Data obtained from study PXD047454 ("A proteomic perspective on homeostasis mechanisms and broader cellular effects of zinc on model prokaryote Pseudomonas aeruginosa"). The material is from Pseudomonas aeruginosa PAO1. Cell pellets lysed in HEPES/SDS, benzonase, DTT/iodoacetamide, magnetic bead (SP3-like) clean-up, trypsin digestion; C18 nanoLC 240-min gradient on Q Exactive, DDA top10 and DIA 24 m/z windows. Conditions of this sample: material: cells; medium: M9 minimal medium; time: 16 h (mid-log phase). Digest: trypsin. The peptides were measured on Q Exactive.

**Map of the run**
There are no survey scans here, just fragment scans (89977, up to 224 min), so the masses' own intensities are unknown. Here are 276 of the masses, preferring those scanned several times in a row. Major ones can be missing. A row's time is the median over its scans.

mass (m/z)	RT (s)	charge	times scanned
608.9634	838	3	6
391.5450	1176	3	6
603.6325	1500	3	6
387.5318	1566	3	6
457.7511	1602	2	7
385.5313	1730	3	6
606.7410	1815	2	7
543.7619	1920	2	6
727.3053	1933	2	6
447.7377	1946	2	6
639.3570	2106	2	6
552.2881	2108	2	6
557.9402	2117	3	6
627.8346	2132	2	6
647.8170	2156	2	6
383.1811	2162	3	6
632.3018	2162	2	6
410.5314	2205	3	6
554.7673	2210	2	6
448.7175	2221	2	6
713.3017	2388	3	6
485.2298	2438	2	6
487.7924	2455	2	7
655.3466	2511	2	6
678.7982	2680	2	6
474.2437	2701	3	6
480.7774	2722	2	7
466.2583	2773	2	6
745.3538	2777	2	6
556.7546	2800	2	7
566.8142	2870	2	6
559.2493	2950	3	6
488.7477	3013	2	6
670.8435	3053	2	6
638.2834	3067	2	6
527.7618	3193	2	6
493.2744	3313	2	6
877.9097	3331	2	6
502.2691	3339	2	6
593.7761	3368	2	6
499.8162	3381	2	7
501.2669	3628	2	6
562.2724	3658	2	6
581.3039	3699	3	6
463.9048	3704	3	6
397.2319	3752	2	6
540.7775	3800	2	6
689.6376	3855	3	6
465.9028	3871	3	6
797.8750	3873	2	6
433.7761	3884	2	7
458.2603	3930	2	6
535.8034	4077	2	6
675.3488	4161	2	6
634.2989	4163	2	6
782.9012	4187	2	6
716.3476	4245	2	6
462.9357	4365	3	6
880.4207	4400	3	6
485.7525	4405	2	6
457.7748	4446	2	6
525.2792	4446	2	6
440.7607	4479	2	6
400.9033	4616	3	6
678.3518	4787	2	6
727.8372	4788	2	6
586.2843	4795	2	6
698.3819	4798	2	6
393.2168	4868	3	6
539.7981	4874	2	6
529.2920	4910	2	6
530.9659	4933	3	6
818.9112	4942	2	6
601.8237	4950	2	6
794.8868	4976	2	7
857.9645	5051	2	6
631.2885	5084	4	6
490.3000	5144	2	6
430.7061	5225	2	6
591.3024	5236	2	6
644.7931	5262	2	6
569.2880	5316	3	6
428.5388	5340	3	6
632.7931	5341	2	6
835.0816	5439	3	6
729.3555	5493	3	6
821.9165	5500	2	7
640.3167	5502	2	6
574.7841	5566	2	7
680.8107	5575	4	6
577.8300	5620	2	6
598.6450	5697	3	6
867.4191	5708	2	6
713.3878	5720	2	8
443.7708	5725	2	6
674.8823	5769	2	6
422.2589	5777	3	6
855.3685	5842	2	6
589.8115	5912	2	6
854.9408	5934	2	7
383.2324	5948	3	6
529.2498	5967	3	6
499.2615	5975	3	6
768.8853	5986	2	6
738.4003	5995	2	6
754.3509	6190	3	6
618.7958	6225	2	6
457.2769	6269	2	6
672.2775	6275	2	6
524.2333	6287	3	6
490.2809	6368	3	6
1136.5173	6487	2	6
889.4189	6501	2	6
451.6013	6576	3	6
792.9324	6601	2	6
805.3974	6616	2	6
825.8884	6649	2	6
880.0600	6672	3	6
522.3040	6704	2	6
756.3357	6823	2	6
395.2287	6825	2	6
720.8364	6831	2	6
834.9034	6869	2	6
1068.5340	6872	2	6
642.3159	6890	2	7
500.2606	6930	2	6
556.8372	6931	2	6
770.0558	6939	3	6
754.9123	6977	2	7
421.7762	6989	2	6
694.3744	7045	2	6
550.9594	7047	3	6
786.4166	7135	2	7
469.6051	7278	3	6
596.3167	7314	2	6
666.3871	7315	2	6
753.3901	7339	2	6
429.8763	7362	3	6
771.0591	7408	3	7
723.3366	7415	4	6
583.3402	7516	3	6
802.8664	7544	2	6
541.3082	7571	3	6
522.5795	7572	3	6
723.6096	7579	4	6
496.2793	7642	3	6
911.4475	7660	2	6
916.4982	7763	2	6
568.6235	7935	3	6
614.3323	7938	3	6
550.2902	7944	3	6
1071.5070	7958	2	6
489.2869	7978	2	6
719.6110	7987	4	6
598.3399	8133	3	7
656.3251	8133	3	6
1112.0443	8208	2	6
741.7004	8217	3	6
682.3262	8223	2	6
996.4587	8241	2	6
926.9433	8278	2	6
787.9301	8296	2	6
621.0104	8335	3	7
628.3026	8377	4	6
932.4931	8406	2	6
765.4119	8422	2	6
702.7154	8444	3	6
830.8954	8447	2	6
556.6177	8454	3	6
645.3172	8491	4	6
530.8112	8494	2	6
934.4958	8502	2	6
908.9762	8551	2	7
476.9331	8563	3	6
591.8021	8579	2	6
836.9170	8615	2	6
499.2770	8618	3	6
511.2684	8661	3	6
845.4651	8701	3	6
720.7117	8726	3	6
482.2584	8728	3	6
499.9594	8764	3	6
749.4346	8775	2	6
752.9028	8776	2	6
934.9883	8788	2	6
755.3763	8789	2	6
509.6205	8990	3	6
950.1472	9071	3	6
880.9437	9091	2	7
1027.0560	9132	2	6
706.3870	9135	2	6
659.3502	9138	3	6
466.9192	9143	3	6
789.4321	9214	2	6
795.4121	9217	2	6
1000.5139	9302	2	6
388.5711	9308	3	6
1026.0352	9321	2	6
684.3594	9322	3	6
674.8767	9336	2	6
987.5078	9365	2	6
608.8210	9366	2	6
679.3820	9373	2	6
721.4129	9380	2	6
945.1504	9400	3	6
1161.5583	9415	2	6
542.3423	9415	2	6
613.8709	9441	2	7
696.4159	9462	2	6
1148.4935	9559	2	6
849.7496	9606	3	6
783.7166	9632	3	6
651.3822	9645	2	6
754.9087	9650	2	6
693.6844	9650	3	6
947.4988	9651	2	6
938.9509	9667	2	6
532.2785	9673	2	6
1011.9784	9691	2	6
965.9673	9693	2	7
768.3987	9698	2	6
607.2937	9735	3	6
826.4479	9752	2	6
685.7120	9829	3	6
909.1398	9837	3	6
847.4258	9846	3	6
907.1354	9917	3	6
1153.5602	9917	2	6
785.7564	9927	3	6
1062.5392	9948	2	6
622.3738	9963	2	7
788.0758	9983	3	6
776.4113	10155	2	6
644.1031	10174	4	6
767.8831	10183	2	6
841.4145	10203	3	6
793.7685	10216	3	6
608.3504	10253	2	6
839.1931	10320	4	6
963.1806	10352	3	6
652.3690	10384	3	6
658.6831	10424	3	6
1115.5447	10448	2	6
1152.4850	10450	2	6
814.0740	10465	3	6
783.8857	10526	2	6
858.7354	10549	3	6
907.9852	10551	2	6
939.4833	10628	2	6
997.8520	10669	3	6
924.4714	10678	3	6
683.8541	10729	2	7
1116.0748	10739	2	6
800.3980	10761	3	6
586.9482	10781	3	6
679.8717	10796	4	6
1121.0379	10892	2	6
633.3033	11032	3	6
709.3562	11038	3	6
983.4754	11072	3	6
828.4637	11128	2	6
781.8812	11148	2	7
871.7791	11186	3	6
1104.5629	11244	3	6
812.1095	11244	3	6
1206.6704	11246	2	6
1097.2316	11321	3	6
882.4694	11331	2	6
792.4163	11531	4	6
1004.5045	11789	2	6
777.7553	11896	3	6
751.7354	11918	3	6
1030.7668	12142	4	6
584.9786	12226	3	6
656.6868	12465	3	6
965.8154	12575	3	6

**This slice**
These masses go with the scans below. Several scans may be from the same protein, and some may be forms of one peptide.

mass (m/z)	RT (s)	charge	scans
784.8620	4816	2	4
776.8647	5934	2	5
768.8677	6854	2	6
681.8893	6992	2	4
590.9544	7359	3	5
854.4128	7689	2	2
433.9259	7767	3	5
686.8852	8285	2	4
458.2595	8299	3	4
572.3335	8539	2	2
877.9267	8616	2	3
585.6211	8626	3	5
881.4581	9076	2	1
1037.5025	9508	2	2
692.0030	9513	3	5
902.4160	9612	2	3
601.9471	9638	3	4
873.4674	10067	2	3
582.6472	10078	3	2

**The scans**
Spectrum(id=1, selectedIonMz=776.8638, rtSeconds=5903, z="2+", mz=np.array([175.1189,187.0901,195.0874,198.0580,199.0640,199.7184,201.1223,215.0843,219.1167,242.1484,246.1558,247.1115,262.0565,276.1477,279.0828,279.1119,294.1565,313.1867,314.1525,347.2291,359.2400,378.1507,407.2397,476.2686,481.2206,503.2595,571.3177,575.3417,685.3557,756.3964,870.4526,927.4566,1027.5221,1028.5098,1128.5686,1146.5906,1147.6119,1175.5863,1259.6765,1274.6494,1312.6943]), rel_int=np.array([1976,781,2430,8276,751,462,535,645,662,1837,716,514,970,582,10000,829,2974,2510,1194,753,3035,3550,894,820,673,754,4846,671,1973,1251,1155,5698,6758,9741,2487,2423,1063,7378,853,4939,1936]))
Possible sequences: {"MM(ox)VFTGNANPDLAR": 0.75, "M(ox)MVFTGNANPDLAR": 0.25}
Too few site-determining ions to place the modification firmly.
Source protein: Ribose-phosphate pyrophosphokinase (prs, Q9HVC5)
Fragment annotation for the first candidate: 175.1189 = y1 | 246.1558 = y2 | 359.2400 = y3 | 571.3177 = y5 | 685.3557 = y6 | 756.3964 = y7 | 927.4566 = y9 | 1028.5098 = y10 | 1175.5863 = y11 | 1274.6494 = y12 | 279.0828 = b2 | 378.1507 = b3 | 215.0843 = b2-64 | 314.1525 = b3-64 | 219.1167 = int M(ox)V-28 | 247.1115 = int M(ox)V
Apparently also in the isolation window: LQALTPAQLDEAQR (2+, m/z 777.42): 242.1484 = b2 | 313.1867 = b3 | 503.2595 = y4 | 1027.5221 = y9 | 1128.5686 = y10

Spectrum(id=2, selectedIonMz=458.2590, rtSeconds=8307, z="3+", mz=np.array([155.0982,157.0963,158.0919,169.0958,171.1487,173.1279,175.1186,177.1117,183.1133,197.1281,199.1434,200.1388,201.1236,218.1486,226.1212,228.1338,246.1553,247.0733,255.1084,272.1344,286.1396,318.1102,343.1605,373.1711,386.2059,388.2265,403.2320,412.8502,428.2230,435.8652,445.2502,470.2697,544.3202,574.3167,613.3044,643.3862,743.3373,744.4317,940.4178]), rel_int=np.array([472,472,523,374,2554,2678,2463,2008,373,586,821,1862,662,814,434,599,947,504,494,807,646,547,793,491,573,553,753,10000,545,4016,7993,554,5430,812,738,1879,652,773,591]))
Possible sequences: {"VVADMLTVVGVNR": 0.99}
Source protein: Ribose-phosphate pyrophosphokinase (prs, Q9HVC5)
Fragment annotation: 175.1186 = y1 | 388.2265 = y3 | 445.2502 = y4 | 544.3202 = y5 | 643.3862 = y6 | 744.4317 = y7 | 199.1434 = b2 | 158.0919 = y1-17 | 272.1344 = y2-17 | 428.2230 = y4-17 | 171.1487 = a2 | 157.0963 = int VG | 173.1279 = int TV-28 | 183.1133 = int TV-18 | 201.1236 = int TV | 247.0733 = int DM | 286.1396 = int VAD | 318.1102 = int ADM

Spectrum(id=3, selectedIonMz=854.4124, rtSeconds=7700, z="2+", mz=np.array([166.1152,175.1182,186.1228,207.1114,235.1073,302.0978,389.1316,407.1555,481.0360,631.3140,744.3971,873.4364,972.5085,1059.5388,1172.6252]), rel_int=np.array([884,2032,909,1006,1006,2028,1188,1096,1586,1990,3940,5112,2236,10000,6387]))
Possible sequences: {"FSDGEISVEINENVR": 0.99}
Source protein: Ribose-phosphate pyrophosphokinase (prs, Q9HVC5)
Fragment annotation: 175.1182 = y1 | 631.3140 = y5 | 744.3971 = y6 | 873.4364 = y7 | 972.5085 = y8 | 1059.5388 = y9 | 1172.6252 = y10 | 235.1073 = b2 | 407.1555 = b4 | 207.1114 = a2 | 302.0978 = int DGE | 389.1316 = int SDGE

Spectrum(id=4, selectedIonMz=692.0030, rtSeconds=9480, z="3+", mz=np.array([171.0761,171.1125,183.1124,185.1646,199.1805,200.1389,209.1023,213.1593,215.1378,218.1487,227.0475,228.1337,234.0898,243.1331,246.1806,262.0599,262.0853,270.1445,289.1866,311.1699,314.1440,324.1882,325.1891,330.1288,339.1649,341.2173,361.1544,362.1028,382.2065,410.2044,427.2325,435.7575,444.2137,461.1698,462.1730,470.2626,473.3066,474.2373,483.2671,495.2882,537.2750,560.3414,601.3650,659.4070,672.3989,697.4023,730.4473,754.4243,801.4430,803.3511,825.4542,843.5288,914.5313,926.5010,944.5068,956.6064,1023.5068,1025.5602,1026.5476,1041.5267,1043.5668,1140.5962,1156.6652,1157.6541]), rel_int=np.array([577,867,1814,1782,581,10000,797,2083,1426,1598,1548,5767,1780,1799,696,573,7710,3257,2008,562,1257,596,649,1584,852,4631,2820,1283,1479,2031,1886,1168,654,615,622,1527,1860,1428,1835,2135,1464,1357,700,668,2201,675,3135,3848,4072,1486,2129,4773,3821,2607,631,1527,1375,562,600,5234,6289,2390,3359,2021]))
Possible sequences: {"TC(cam)VLVDDMVDTAGTLGHAAK": 0.99}
Source protein: Ribose-phosphate pyrophosphokinase (prs, Q9HVC5)
Fragment annotation: 218.1487 = y2 | 289.1866 = y3 | 483.2671 = y5 | 697.4023 = y7 | 754.4243 = y8 | 825.4542 = y9 | 926.5010 = y10 | 1041.5267 = y11 | 1140.5962 = y12 | 262.0853 = b2 | 361.1544 = b3 | 474.2373 = b4 | 803.3511 = b7 | 200.1389 = y2-18 | 1023.5068 = y11-18 | 234.0898 = a2 | 330.1288 = int VDD | 362.1028 = int DDM | 461.1698 = int VDDM
Apparently also in the isolation window: NLLEIEAQNLVK (2+, m/z 692.39): 228.1337 = b2 | 246.1806 = y2 | 341.2173 = b3 | 470.2626 = b4 | 473.3066 = y4 | 601.3650 = y5 | 672.3989 = y6 | 801.4430 = y7 | 914.5313 = y8 | 1043.5668 = y9

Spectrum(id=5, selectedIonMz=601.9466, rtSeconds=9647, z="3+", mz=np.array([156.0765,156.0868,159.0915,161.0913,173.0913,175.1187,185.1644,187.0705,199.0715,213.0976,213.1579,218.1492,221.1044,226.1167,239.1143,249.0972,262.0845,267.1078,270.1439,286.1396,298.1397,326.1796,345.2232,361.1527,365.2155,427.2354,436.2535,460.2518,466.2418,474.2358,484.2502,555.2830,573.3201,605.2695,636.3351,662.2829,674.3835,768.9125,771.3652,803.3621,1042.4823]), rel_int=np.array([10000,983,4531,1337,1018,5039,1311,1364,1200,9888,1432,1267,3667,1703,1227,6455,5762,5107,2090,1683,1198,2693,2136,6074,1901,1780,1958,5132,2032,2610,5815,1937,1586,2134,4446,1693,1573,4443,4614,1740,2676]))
Compared with scan 4, this peptide measures about 270.17 Da lighter. The peaks in common include that scan's b2, b3, b4 and b7. Moved by the same mass: that scan's y5 to 213.0976 (y2 here), y7 to 427.2354 (y4 here), y8 to 484.2502 (y5 here), y9 to 555.2830 (y6 here), y11 to 771.3652 (y8 here).
Possible sequences: {"TC(cam)VLVDDMVDTAGTLGH": 0.99}
Source protein: Ribose-phosphate pyrophosphokinase (prs, Q9HVC5)
Fragment annotation: 156.0765 = y1 | 213.0976 = y2 | 326.1796 = y3 | 427.2354 = y4 | 484.2502 = y5 | 555.2830 = y6 | 771.3652 = y8 | 262.0845 = b2 | 361.1527 = b3 | 474.2358 = b4 | 803.3621 = b7 | 466.2418 = y5-18 | 173.0913 = int TA | 185.1644 = int VL-28 | 213.1579 = int VL

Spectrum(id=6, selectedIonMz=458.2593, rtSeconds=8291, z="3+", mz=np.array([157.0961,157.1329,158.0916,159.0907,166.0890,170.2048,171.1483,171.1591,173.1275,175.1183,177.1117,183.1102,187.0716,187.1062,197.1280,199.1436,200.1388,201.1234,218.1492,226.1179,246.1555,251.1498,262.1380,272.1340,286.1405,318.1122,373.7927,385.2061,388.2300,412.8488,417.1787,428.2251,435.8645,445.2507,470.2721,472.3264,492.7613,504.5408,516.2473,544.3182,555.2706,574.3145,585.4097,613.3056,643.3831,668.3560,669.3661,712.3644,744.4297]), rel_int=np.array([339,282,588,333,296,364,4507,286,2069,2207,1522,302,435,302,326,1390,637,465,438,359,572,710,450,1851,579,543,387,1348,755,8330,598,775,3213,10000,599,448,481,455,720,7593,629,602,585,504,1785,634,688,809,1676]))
The same precursor as scan 2 and at about the same time. Shared peaks include that scan's b2, y1, y3, y4, y5, y6 and y7.
Possible sequences: {"VVADMLTVVGVNR": 0.99}
Source protein: Ribose-phosphate pyrophosphokinase (prs, Q9HVC5)
Fragment annotation: 175.1183 = y1 | 388.2300 = y3 | 445.2507 = y4 | 544.3182 = y5 | 643.3831 = y6 | 744.4297 = y7 | 199.1436 = b2 | 385.2061 = b4 | 516.2473 = b5 | 158.0916 = y1-17 | 272.1340 = y2-17 | 428.2251 = y4-17 | 712.3644 = b7-18 | 171.1483 = a2 | 157.0961 = int VG | 173.1275 = int TV-28 | 183.1102 = int TV-18 | 187.0716 = int AD | 201.1234 = int TV | 286.1405 = int VAD | 318.1122 = int ADM | 417.1787 = int VADM

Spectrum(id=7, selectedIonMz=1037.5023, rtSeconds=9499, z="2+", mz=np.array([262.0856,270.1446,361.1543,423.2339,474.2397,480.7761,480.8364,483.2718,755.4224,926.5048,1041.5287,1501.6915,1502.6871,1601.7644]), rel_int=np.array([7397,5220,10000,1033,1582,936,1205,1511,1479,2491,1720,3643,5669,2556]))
The same neutral mass as scan 4, at another charge and at about the same time. Shared peaks include that scan's b2, b3, b4, y5, y10 and y11.
Possible sequences: {"TC(cam)VLVDDMVDTAGTLGHAAK": 0.90}
Source protein: Ribose-phosphate pyrophosphokinase (prs, Q9HVC5)
Fragment annotation: 483.2718 = y5 | 926.5048 = y10 | 1041.5287 = y11 | 1501.6915 = y15 | 262.0856 = b2 | 361.1543 = b3 | 474.2397 = b4 | 1502.6871 = y15 isotope

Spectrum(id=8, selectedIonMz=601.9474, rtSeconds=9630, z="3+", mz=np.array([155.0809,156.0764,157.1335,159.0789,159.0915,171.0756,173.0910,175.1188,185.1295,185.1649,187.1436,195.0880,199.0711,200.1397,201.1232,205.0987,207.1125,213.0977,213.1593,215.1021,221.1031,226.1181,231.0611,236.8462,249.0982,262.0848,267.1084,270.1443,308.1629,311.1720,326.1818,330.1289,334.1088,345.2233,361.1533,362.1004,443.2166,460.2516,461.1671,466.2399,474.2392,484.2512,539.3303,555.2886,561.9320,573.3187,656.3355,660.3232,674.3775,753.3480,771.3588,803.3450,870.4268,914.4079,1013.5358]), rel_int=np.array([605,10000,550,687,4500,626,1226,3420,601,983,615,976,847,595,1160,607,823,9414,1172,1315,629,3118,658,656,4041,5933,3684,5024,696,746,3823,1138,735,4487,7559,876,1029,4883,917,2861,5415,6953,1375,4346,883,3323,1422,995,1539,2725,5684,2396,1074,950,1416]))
Same precursor as scan 5 and at about the same time. Shared peaks include that scan's b3, b4, y1, y2, y3, y5, y6 and y8.
Possible sequences: {"TC(cam)VLVDDMVDTAGTLGH": 0.99}
Source protein: Ribose-phosphate pyrophosphokinase (prs, Q9HVC5)
Fragment annotation: 156.0764 = y1 | 213.0977 = y2 | 326.1818 = y3 | 484.2512 = y5 | 555.2886 = y6 | 656.3355 = y7 | 771.3588 = y8 | 870.4268 = y9 | 262.0848 = b2 | 361.1533 = b3 | 474.2392 = b4 | 195.0880 = y2-18 | 466.2399 = y5-18 | 753.3480 = y8-18 | 155.0809 = int TA-18 | 173.0910 = int TA | 185.1649 = int VL-28 | 213.1593 = int VL | 215.1021 = int VD | 231.0611 = int DD | 330.1289 = int VDD | 362.1004 = int DDM | 461.1671 = int VDDM

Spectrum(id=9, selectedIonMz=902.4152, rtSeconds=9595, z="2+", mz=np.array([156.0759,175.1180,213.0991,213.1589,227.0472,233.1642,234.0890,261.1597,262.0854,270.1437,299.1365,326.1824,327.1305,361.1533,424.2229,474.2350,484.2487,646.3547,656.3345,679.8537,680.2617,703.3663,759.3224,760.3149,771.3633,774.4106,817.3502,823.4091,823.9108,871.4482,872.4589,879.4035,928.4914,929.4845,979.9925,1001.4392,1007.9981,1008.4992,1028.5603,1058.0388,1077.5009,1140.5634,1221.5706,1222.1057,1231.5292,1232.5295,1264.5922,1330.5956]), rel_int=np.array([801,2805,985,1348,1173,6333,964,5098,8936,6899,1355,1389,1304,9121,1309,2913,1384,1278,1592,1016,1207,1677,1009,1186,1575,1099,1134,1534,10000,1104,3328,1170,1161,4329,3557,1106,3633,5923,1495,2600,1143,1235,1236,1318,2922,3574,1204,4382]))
The same neutral mass as scan 5, in a different charge state. The peaks in common include scan 5's b2, b3, b4, y1, y2, y3, y5 and y8.
Possible sequences: {"TC(cam)VLVDDMVDTAGTLGH": 0.99}
Source protein: Ribose-phosphate pyrophosphokinase (prs, Q9HVC5)
Fragment annotation: 156.0759 = y1 | 213.0991 = y2 | 326.1824 = y3 | 484.2487 = y5 | 656.3345 = y7 | 771.3633 = y8 | 1231.5292 = y12 | 1330.5956 = y13 | 262.0854 = b2 | 361.1533 = b3 | 474.2350 = b4 | 234.0890 = a2 | 1232.5295 = y12 isotope

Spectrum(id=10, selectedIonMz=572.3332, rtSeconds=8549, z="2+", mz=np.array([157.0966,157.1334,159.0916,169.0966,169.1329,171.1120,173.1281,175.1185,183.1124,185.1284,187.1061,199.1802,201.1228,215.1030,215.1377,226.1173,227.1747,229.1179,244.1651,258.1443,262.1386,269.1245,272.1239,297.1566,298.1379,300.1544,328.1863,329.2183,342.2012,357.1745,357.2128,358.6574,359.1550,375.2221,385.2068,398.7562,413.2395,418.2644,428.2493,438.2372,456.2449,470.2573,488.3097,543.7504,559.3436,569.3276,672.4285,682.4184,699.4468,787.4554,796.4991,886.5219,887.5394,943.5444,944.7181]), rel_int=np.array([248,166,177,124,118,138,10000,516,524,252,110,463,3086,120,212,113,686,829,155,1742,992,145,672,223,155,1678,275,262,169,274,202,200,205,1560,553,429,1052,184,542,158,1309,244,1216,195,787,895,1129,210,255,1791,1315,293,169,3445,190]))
Possible sequences: {"SLGVDLAIIDK": 0.99}
Source protein: Ribose-phosphate pyrophosphokinase (prs, Q9HVC5)
Fragment annotation: 262.1386 = y2 | 375.2221 = y3 | 488.3097 = y4 | 559.3436 = y5 | 672.4285 = y6 | 787.4554 = y7 | 886.5219 = y8 | 943.5444 = y9 | 201.1228 = b2 | 258.1443 = b3 | 357.2128 = b4 | 183.1124 = b2-18 | 173.1281 = a2 | 329.2183 = a4 | 157.0966 = int GV | 157.1334 = int LA-28 | 171.1120 = int LG | 185.1284 = int LA | 187.1061 = int VD-28 | 199.1802 = int II-28 | 215.1030 = int VD | 227.1747 = int II | 229.1179 = int DL | 272.1239 = int GVD | 300.1544 = int DLA | 328.1863 = int VDL | 342.2012 = int IID | 385.2068 = int LGVD | 413.2395 = int DLAI

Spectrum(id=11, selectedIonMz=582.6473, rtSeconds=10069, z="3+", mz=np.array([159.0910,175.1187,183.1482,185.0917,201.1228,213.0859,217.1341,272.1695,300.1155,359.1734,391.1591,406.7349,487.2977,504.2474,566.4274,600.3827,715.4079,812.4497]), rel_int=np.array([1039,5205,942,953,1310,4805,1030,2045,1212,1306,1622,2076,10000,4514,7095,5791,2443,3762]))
Possible sequences: {"FENLMIVSPDIGGVVR": 0.90}
Source protein: Ribose-phosphate pyrophosphokinase (prs, Q9HVC5)
Fragment annotation: 175.1187 = y1 | 487.2977 = y5 | 600.3827 = y6 | 715.4079 = y7 | 406.7349 = y8^2 | 391.1591 = b3 | 504.2474 = b4 | 185.0917 = int SP | 213.0859 = int PD | 359.1734 = int NLM

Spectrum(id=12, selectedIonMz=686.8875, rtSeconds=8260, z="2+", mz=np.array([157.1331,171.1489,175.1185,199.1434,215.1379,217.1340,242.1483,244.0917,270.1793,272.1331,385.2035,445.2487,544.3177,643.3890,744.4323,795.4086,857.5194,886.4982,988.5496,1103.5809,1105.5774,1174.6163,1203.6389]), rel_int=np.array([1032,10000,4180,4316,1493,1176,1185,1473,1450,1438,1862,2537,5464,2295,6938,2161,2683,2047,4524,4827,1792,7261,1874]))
The same neutral mass as scan 6, at another charge. Recurring here: scan 6's b2, b4, y1, y4, y5, y6 and y7.
Possible sequences: {"VVADMLTVVGVNR": 0.99}
Source protein: Ribose-phosphate pyrophosphokinase (prs, Q9HVC5)
Fragment annotation: 175.1185 = y1 | 445.2487 = y4 | 544.3177 = y5 | 643.3890 = y6 | 744.4323 = y7 | 857.5194 = y8 | 988.5496 = y9 | 1103.5809 = y10 | 1174.6163 = y11 | 199.1434 = b2 | 270.1793 = b3 | 385.2035 = b4 | 272.1331 = y2-17 | 171.1489 = a2 | 215.1379 = int LT

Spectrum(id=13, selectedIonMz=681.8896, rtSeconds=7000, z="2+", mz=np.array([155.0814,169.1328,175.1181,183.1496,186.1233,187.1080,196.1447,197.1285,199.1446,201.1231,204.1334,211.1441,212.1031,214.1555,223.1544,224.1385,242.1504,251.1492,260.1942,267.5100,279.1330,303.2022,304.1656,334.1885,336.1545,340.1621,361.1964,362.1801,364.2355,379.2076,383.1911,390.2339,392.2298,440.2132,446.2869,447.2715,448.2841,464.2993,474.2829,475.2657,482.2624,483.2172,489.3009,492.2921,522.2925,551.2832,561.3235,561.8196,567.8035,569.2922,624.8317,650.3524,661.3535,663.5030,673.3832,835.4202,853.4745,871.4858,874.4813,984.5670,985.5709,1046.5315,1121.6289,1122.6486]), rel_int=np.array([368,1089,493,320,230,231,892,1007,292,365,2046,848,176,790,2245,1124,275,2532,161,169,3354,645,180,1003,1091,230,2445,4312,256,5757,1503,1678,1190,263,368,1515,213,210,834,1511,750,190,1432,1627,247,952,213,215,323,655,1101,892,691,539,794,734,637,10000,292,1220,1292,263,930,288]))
Possible sequences: {"QLHIPLGDVSVGK": 0.99}
Source protein: Ribose-phosphate pyrophosphokinase (prs, Q9HVC5)
Fragment annotation: 204.1334 = y2 | 303.2022 = y3 | 390.2339 = y4 | 489.3009 = y5 | 661.3535 = y7 | 871.4858 = y9 | 984.5670 = y10 | 1121.6289 = y11 | 561.3235 = y11^2 | 242.1504 = b2 | 379.2076 = b3 | 492.2921 = b4 | 874.4813 = b8 | 186.1233 = y2-18 | 187.1080 = y2-17 | 853.4745 = y9-18 | 224.1385 = b2-18 | 361.1964 = b3-18 | 362.1801 = b3-17 | 474.2829 = b4-18 | 475.2657 = b4-17 | 214.1555 = a2 | 464.2993 = a4 | 673.3832 = p-17^2 | 183.1496 = int IP-28 | 211.1441 = int IP | 223.1544 = int LH-28 | 251.1492 = int LH | 364.2355 = int LHI | 383.1911 = int PLGD | 482.2624 = int PLGDV | 569.2922 = int PLGDVS | 985.5709 = y10 isotope

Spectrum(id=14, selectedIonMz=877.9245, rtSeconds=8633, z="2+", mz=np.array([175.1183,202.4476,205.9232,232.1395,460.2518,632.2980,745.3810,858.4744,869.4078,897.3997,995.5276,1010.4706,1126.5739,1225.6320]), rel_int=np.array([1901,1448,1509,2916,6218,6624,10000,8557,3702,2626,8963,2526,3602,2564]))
Possible sequences: {"ANQSEVMHIIGDVEGR": 0.99}
Source protein: Ribose-phosphate pyrophosphokinase (prs, Q9HVC5)
Fragment annotation: 175.1183 = y1 | 232.1395 = y2 | 460.2518 = y4 | 632.2980 = y6 | 745.3810 = y7 | 858.4744 = y8 | 995.5276 = y9 | 1126.5739 = y10 | 1225.6320 = y11 | 897.3997 = b8 | 1010.4706 = b9 | 869.4078 = p-17^2

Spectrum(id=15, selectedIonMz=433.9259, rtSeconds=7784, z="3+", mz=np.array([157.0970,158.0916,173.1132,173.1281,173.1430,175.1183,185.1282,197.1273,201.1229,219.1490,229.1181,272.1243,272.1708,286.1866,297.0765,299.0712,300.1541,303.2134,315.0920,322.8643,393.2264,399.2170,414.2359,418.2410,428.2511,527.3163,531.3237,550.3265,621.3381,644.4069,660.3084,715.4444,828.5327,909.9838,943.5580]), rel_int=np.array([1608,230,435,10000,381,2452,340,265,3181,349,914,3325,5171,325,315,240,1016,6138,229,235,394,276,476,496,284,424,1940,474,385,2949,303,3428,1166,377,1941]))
Compared with scan 10, this peptide measures about 156.10 Da heavier. The peaks in common include that scan's b2. Moved by the same mass: scan 10's y2 to 418.2410 (y3 here), y3 to 531.3237 (y4 here), y4 to 644.4069 (y5 here), y5 to 715.4444 (y6 here), y6 to 828.5327 (y7 here).
Possible sequences: {"SLGVDLAIIDKR": 0.99}
Source protein: Ribose-phosphate pyrophosphokinase (prs, Q9HVC5)
Fragment annotation: 175.1183 = y1 | 303.2134 = y2 | 418.2410 = y3 | 531.3237 = y4 | 644.4069 = y5 | 715.4444 = y6 | 828.5327 = y7 | 943.5580 = y8 | 550.3265 = y10^2 | 201.1229 = b2 | 158.0916 = y1-17 | 286.1866 = y2-17 | 173.1281 = a2 | 428.2511 = p-17^3 | 157.0970 = int GV | 185.1282 = int LA | 229.1181 = int DL | 272.1243 = int GVD | 300.1541 = int DLA

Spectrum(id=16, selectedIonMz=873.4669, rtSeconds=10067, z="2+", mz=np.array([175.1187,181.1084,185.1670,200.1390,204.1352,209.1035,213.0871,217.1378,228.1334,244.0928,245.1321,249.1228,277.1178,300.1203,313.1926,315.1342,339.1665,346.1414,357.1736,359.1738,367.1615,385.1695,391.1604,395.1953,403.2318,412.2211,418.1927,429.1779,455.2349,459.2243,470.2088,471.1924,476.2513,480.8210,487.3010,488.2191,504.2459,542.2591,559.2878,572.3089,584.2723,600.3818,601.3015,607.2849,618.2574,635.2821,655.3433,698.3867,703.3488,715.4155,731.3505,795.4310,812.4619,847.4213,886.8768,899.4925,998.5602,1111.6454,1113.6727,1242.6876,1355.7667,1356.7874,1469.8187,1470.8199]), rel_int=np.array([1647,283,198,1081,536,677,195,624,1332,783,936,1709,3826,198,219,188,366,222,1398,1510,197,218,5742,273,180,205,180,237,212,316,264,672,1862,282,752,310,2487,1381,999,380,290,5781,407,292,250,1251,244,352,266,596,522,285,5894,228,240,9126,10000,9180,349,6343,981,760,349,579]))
The same neutral mass as scan 11, at another charge and at about the same time. Shared peaks include that scan's b3, b4, y1, y5, y6 and y7.
Possible sequences: {"FENLMIVSPDIGGVVR": 0.99}
Source protein: Ribose-phosphate pyrophosphokinase (prs, Q9HVC5)
Fragment annotation: 175.1187 = y1 | 487.3010 = y5 | 600.3818 = y6 | 715.4155 = y7 | 812.4619 = y8 | 899.4925 = y9 | 998.5602 = y10 | 1111.6454 = y11 | 1242.6876 = y12 | 1355.7667 = y13 | 1469.8187 = y14 | 277.1178 = b2 | 391.1604 = b3 | 504.2459 = b4 | 635.2821 = b5 | 698.3867 = y7-17 | 795.4310 = y8-17 | 618.2574 = b5-17 | 249.1228 = a2 | 476.2513 = a4 | 200.1390 = int NL-28 | 213.0871 = int PD | 217.1378 = int LM-28 | 228.1334 = int NL | 244.0928 = int EN | 245.1321 = int LM | 300.1203 = int SPD | 339.1665 = int ENL-18 | 357.1736 = int ENL | 359.1738 = int NLM | 488.2191 = int ENLM | 1470.8199 = y14 isotope

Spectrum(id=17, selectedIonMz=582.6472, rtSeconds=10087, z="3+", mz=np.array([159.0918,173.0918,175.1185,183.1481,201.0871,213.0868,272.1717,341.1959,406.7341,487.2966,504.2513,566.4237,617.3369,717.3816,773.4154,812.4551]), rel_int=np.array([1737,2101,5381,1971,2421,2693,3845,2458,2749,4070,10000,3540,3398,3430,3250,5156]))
The same precursor as scan 11 and at about the same time. The peaks in common include that scan's y1, y5 and y8^2.
Possible sequences: {"FENLMIVSPDIGGVVR": 0.90}
Source protein: Ribose-phosphate pyrophosphokinase (prs, Q9HVC5)
Fragment annotation: 175.1185 = y1 | 487.2966 = y5 | 812.4551 = y8 | 406.7341 = y8^2 | 213.0868 = int PD

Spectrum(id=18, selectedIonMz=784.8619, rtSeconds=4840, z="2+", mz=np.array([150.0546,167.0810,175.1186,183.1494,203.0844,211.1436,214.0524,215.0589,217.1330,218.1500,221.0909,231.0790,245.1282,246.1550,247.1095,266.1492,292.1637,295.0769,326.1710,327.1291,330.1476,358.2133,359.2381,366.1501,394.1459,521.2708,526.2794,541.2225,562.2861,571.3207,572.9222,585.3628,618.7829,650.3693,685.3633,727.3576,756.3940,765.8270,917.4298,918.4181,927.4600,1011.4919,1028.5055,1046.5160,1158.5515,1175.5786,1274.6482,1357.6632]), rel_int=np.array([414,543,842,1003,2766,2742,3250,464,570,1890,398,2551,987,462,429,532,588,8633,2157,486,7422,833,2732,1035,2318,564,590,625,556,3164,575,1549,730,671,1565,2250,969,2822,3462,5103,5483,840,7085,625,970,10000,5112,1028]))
Possible sequences: {"M(ox)M(ox)VFTGNANPDLAR": 0.99}
Source protein: Ribose-phosphate pyrophosphokinase (prs, Q9HVC5)
Fragment annotation: 175.1186 = y1 | 246.1550 = y2 | 359.2381 = y3 | 571.3207 = y5 | 685.3633 = y6 | 756.3940 = y7 | 927.4600 = y9 | 1028.5055 = y10 | 1175.5786 = y11 | 1274.6482 = y12 | 295.0769 = b2 | 394.1459 = b3 | 541.2225 = b4 | 1011.4919 = y10-17 | 1158.5515 = y11-17 | 231.0790 = b2-64 | 330.1476 = b3-64 | 366.1501 = a3 | 247.1095 = int M(ox)V | 326.1710 = int PDL | 327.1291 = int NPD

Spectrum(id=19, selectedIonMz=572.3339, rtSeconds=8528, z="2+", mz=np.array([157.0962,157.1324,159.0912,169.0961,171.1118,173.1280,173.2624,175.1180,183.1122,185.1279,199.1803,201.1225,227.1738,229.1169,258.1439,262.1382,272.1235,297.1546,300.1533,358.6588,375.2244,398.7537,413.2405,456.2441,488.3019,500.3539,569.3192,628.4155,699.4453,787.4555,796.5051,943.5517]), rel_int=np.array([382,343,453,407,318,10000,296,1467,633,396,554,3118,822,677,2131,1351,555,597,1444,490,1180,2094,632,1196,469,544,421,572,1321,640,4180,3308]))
The same precursor as scan 10 and at about the same time. Recurring here: scan 10's b2, b3, y2, y3, y4, y7 and y9.
Possible sequences: {"SLGVDLAIIDK": 0.99}
Source protein: Ribose-phosphate pyrophosphokinase (prs, Q9HVC5)
Fragment annotation: 262.1382 = y2 | 375.2244 = y3 | 488.3019 = y4 | 787.4555 = y7 | 943.5517 = y9 | 201.1225 = b2 | 258.1439 = b3 | 183.1122 = b2-18 | 173.1280 = a2 | 157.0962 = int GV | 157.1324 = int LA-28 | 171.1118 = int LG | 185.1279 = int LA | 199.1803 = int II-28 | 227.1738 = int II | 229.1169 = int DL | 272.1235 = int GVD | 300.1533 = int DLA | 413.2405 = int DLAI
Apparently also in the isolation window: VTFPAQLIVR (2+, m/z 572.35): 175.1180 = y1 | 500.3539 = y4 | 628.4155 = y5 | 699.4453 = y6 | 796.5051 = y7

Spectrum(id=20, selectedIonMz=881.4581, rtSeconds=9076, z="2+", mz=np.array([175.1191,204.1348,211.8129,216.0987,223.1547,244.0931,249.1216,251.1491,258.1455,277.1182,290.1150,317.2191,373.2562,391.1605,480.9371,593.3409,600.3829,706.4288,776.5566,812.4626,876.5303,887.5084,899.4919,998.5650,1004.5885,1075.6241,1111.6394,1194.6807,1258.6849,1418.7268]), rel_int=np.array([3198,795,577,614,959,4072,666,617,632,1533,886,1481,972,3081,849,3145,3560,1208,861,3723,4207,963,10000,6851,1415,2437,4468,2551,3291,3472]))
Against scan 11, the neutral mass is about 15.98 Da heavier. The peaks in common include that scan's b3, y1 and y6.
Possible sequences: {"FENLM(ox)IVSPDIGGVVR": 0.90}
Source protein: Ribose-phosphate pyrophosphokinase (prs, Q9HVC5)
Fragment annotation: 175.1191 = y1 | 373.2562 = y3 | 600.3829 = y6 | 812.4626 = y8 | 899.4919 = y9 | 998.5650 = y10 | 1111.6394 = y11 | 1258.6849 = y12 | 277.1182 = b2 | 391.1605 = b3 | 1194.6807 = y12-64 | 249.1216 = a2
Apparently also in the isolation window: NEVDNNAQGILGYVVR (2+, m/z 880.94): 244.0931 = b2 | 593.3409 = y5 | 706.4288 = y6 | 876.5303 = y8 | 1004.5885 = y9 | 1075.6241 = y10

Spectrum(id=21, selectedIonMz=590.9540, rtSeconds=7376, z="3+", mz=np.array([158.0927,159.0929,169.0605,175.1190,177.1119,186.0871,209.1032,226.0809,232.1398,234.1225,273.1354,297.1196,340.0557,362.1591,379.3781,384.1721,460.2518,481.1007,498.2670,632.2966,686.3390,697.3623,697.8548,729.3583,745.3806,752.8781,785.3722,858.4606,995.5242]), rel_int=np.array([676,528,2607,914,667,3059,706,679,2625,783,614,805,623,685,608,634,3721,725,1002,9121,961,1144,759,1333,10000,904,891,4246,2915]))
Against scan 14, the neutral mass is about 16.01 Da heavier. Recurring here: scan 14's y1, y2, y4, y6, y7, y8 and y9.
Possible sequences: {"ANQSEVM(ox)HIIGDVEGR": 0.99}
Source protein: Ribose-phosphate pyrophosphokinase (prs, Q9HVC5)
Fragment annotation: 175.1190 = y1 | 232.1398 = y2 | 460.2518 = y4 | 632.2966 = y6 | 745.3806 = y7 | 858.4606 = y8 | 995.5242 = y9 | 498.2670 = y9^2 | 729.3583 = y13^2 | 186.0871 = b2 | 169.0605 = b2-17 | 297.1196 = b3-17 | 158.0927 = a2 | 384.1721 = int VM(ox)H

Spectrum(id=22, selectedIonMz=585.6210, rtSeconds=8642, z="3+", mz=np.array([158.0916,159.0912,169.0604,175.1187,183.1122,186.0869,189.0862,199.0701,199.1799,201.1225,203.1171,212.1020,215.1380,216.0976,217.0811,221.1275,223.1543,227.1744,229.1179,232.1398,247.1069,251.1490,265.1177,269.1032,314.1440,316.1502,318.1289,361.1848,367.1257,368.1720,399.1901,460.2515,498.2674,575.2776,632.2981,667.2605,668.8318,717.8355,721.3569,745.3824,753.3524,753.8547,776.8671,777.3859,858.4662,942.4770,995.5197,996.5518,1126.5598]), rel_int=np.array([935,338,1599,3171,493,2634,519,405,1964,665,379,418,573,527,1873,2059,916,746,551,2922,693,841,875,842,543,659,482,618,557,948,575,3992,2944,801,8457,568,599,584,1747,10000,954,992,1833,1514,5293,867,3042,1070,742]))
The same neutral mass as scan 14, in a different charge state and at about the same time. The peaks in common include that scan's y1, y2, y4, y6, y7, y8, y9 and y10.
Possible sequences: {"ANQSEVMHIIGDVEGR": 0.99}
Source protein: Ribose-phosphate pyrophosphokinase (prs, Q9HVC5)
Fragment annotation: 175.1187 = y1 | 232.1398 = y2 | 361.1848 = y3 | 460.2515 = y4 | 575.2776 = y5 | 632.2981 = y6 | 745.3824 = y7 | 858.4662 = y8 | 995.5197 = y9 | 498.2674 = y9^2 | 1126.5598 = y10 | 721.3569 = y13^2 | 186.0869 = b2 | 314.1440 = b3 | 668.8318 = y12-18^2 | 776.8671 = y14-17^2 | 169.0604 = b2-17 | 753.3524 = b14-18^2 | 158.0916 = a2 | 189.0862 = int SE-28 | 199.0701 = int SE-18 | 199.1799 = int II-28 | 201.1225 = int EV-28 | 216.0976 = int QS | 217.0811 = int SE | 223.1543 = int HI-28 | 227.1744 = int II | 229.1179 = int EV | 251.1490 = int HI | 316.1502 = int SEV | 368.1720 = int VMH | 753.8547 = b14-18^2 isotope

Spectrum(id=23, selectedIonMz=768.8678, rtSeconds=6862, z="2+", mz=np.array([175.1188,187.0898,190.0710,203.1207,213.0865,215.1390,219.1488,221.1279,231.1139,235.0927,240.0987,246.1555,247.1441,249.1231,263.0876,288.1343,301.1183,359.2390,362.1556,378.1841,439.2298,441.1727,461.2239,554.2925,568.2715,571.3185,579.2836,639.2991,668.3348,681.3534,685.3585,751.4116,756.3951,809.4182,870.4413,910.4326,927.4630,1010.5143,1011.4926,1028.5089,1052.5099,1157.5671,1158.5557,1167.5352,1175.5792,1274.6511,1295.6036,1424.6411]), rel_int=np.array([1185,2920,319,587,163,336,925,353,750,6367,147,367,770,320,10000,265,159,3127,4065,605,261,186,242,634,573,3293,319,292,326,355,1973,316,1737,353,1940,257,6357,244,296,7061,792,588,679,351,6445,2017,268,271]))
Compared with scan 18, this peptide measures about 31.99 Da lighter. The peaks in common include that scan's y3, y5, y6, y7, y9, y10, y11 and y12. Shifted by that mass: that scan's b2 to 263.0876, b3 to 362.1556.
Possible sequences: {"MMVFTGNANPDLAR": 0.99}
Source protein: Ribose-phosphate pyrophosphokinase (prs, Q9HVC5)
Fragment annotation: 175.1188 = y1 | 246.1555 = y2 | 359.2390 = y3 | 571.3185 = y5 | 685.3585 = y6 | 756.3951 = y7 | 870.4413 = y8 | 927.4630 = y9 | 1028.5089 = y10 | 1175.5792 = y11 | 1274.6511 = y12 | 263.0876 = b2 | 362.1556 = b3 | 554.2925 = y5-17 | 668.3348 = y6-17 | 910.4326 = y9-17 | 1011.4926 = y10-17 | 1157.5671 = y11-18 | 1158.5557 = y11-17 | 579.2836 = y11-18^2 | 235.0927 = a2 | 203.1207 = int MV-28 | 213.0865 = int PD | 219.1488 = int VF-28 | 221.1279 = int FT-28 | 231.1139 = int MV | 247.1441 = int VF | 249.1231 = int FT | 378.1841 = int MVF

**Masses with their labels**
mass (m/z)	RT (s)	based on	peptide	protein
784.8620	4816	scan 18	M(ox)M(ox)VFTGNANPDLAR	prs
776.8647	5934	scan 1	MM(ox)VFTGNANPDLAR (site uncertain)	prs
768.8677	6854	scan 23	MMVFTGNANPDLAR	prs
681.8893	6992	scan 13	QLHIPLGDVSVGK	prs
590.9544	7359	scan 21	ANQSEVM(ox)HIIGDVEGR	prs
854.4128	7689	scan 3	FSDGEISVEINENVR	prs
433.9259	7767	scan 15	SLGVDLAIIDKR	prs
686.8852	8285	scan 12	VVADMLTVVGVNR	prs
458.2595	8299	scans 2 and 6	VVADMLTVVGVNR	prs
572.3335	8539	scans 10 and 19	SLGVDLAIIDK	prs
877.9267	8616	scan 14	ANQSEVMHIIGDVEGR	prs
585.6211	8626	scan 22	ANQSEVMHIIGDVEGR	prs
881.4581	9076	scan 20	FENLM(ox)IVSPDIGGVVR	prs
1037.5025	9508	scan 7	TC(cam)VLVDDMVDTAGTLGHAAK	prs
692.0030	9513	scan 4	TC(cam)VLVDDMVDTAGTLGHAAK	prs
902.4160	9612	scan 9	TC(cam)VLVDDMVDTAGTLGH	prs
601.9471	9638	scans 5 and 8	TC(cam)VLVDDMVDTAGTLGH	prs
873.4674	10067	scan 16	FENLMIVSPDIGGVVR	prs
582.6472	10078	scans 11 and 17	FENLMIVSPDIGGVVR	prs

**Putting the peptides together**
- Scans 1, 2, 3, 4, 5, 6, 7, 8, 9, 10, 11, 12, 13, 14, 15, 16, 17, 18, 19, 20, 21, 22 and 23: 10 peptides of Ribose-phosphate pyrophosphokinase (prs, Q9HVC5). These scans cover residues 4-17, 22-49, 112-124, 161-176, 183-194 and 198-233 of its 313 residues.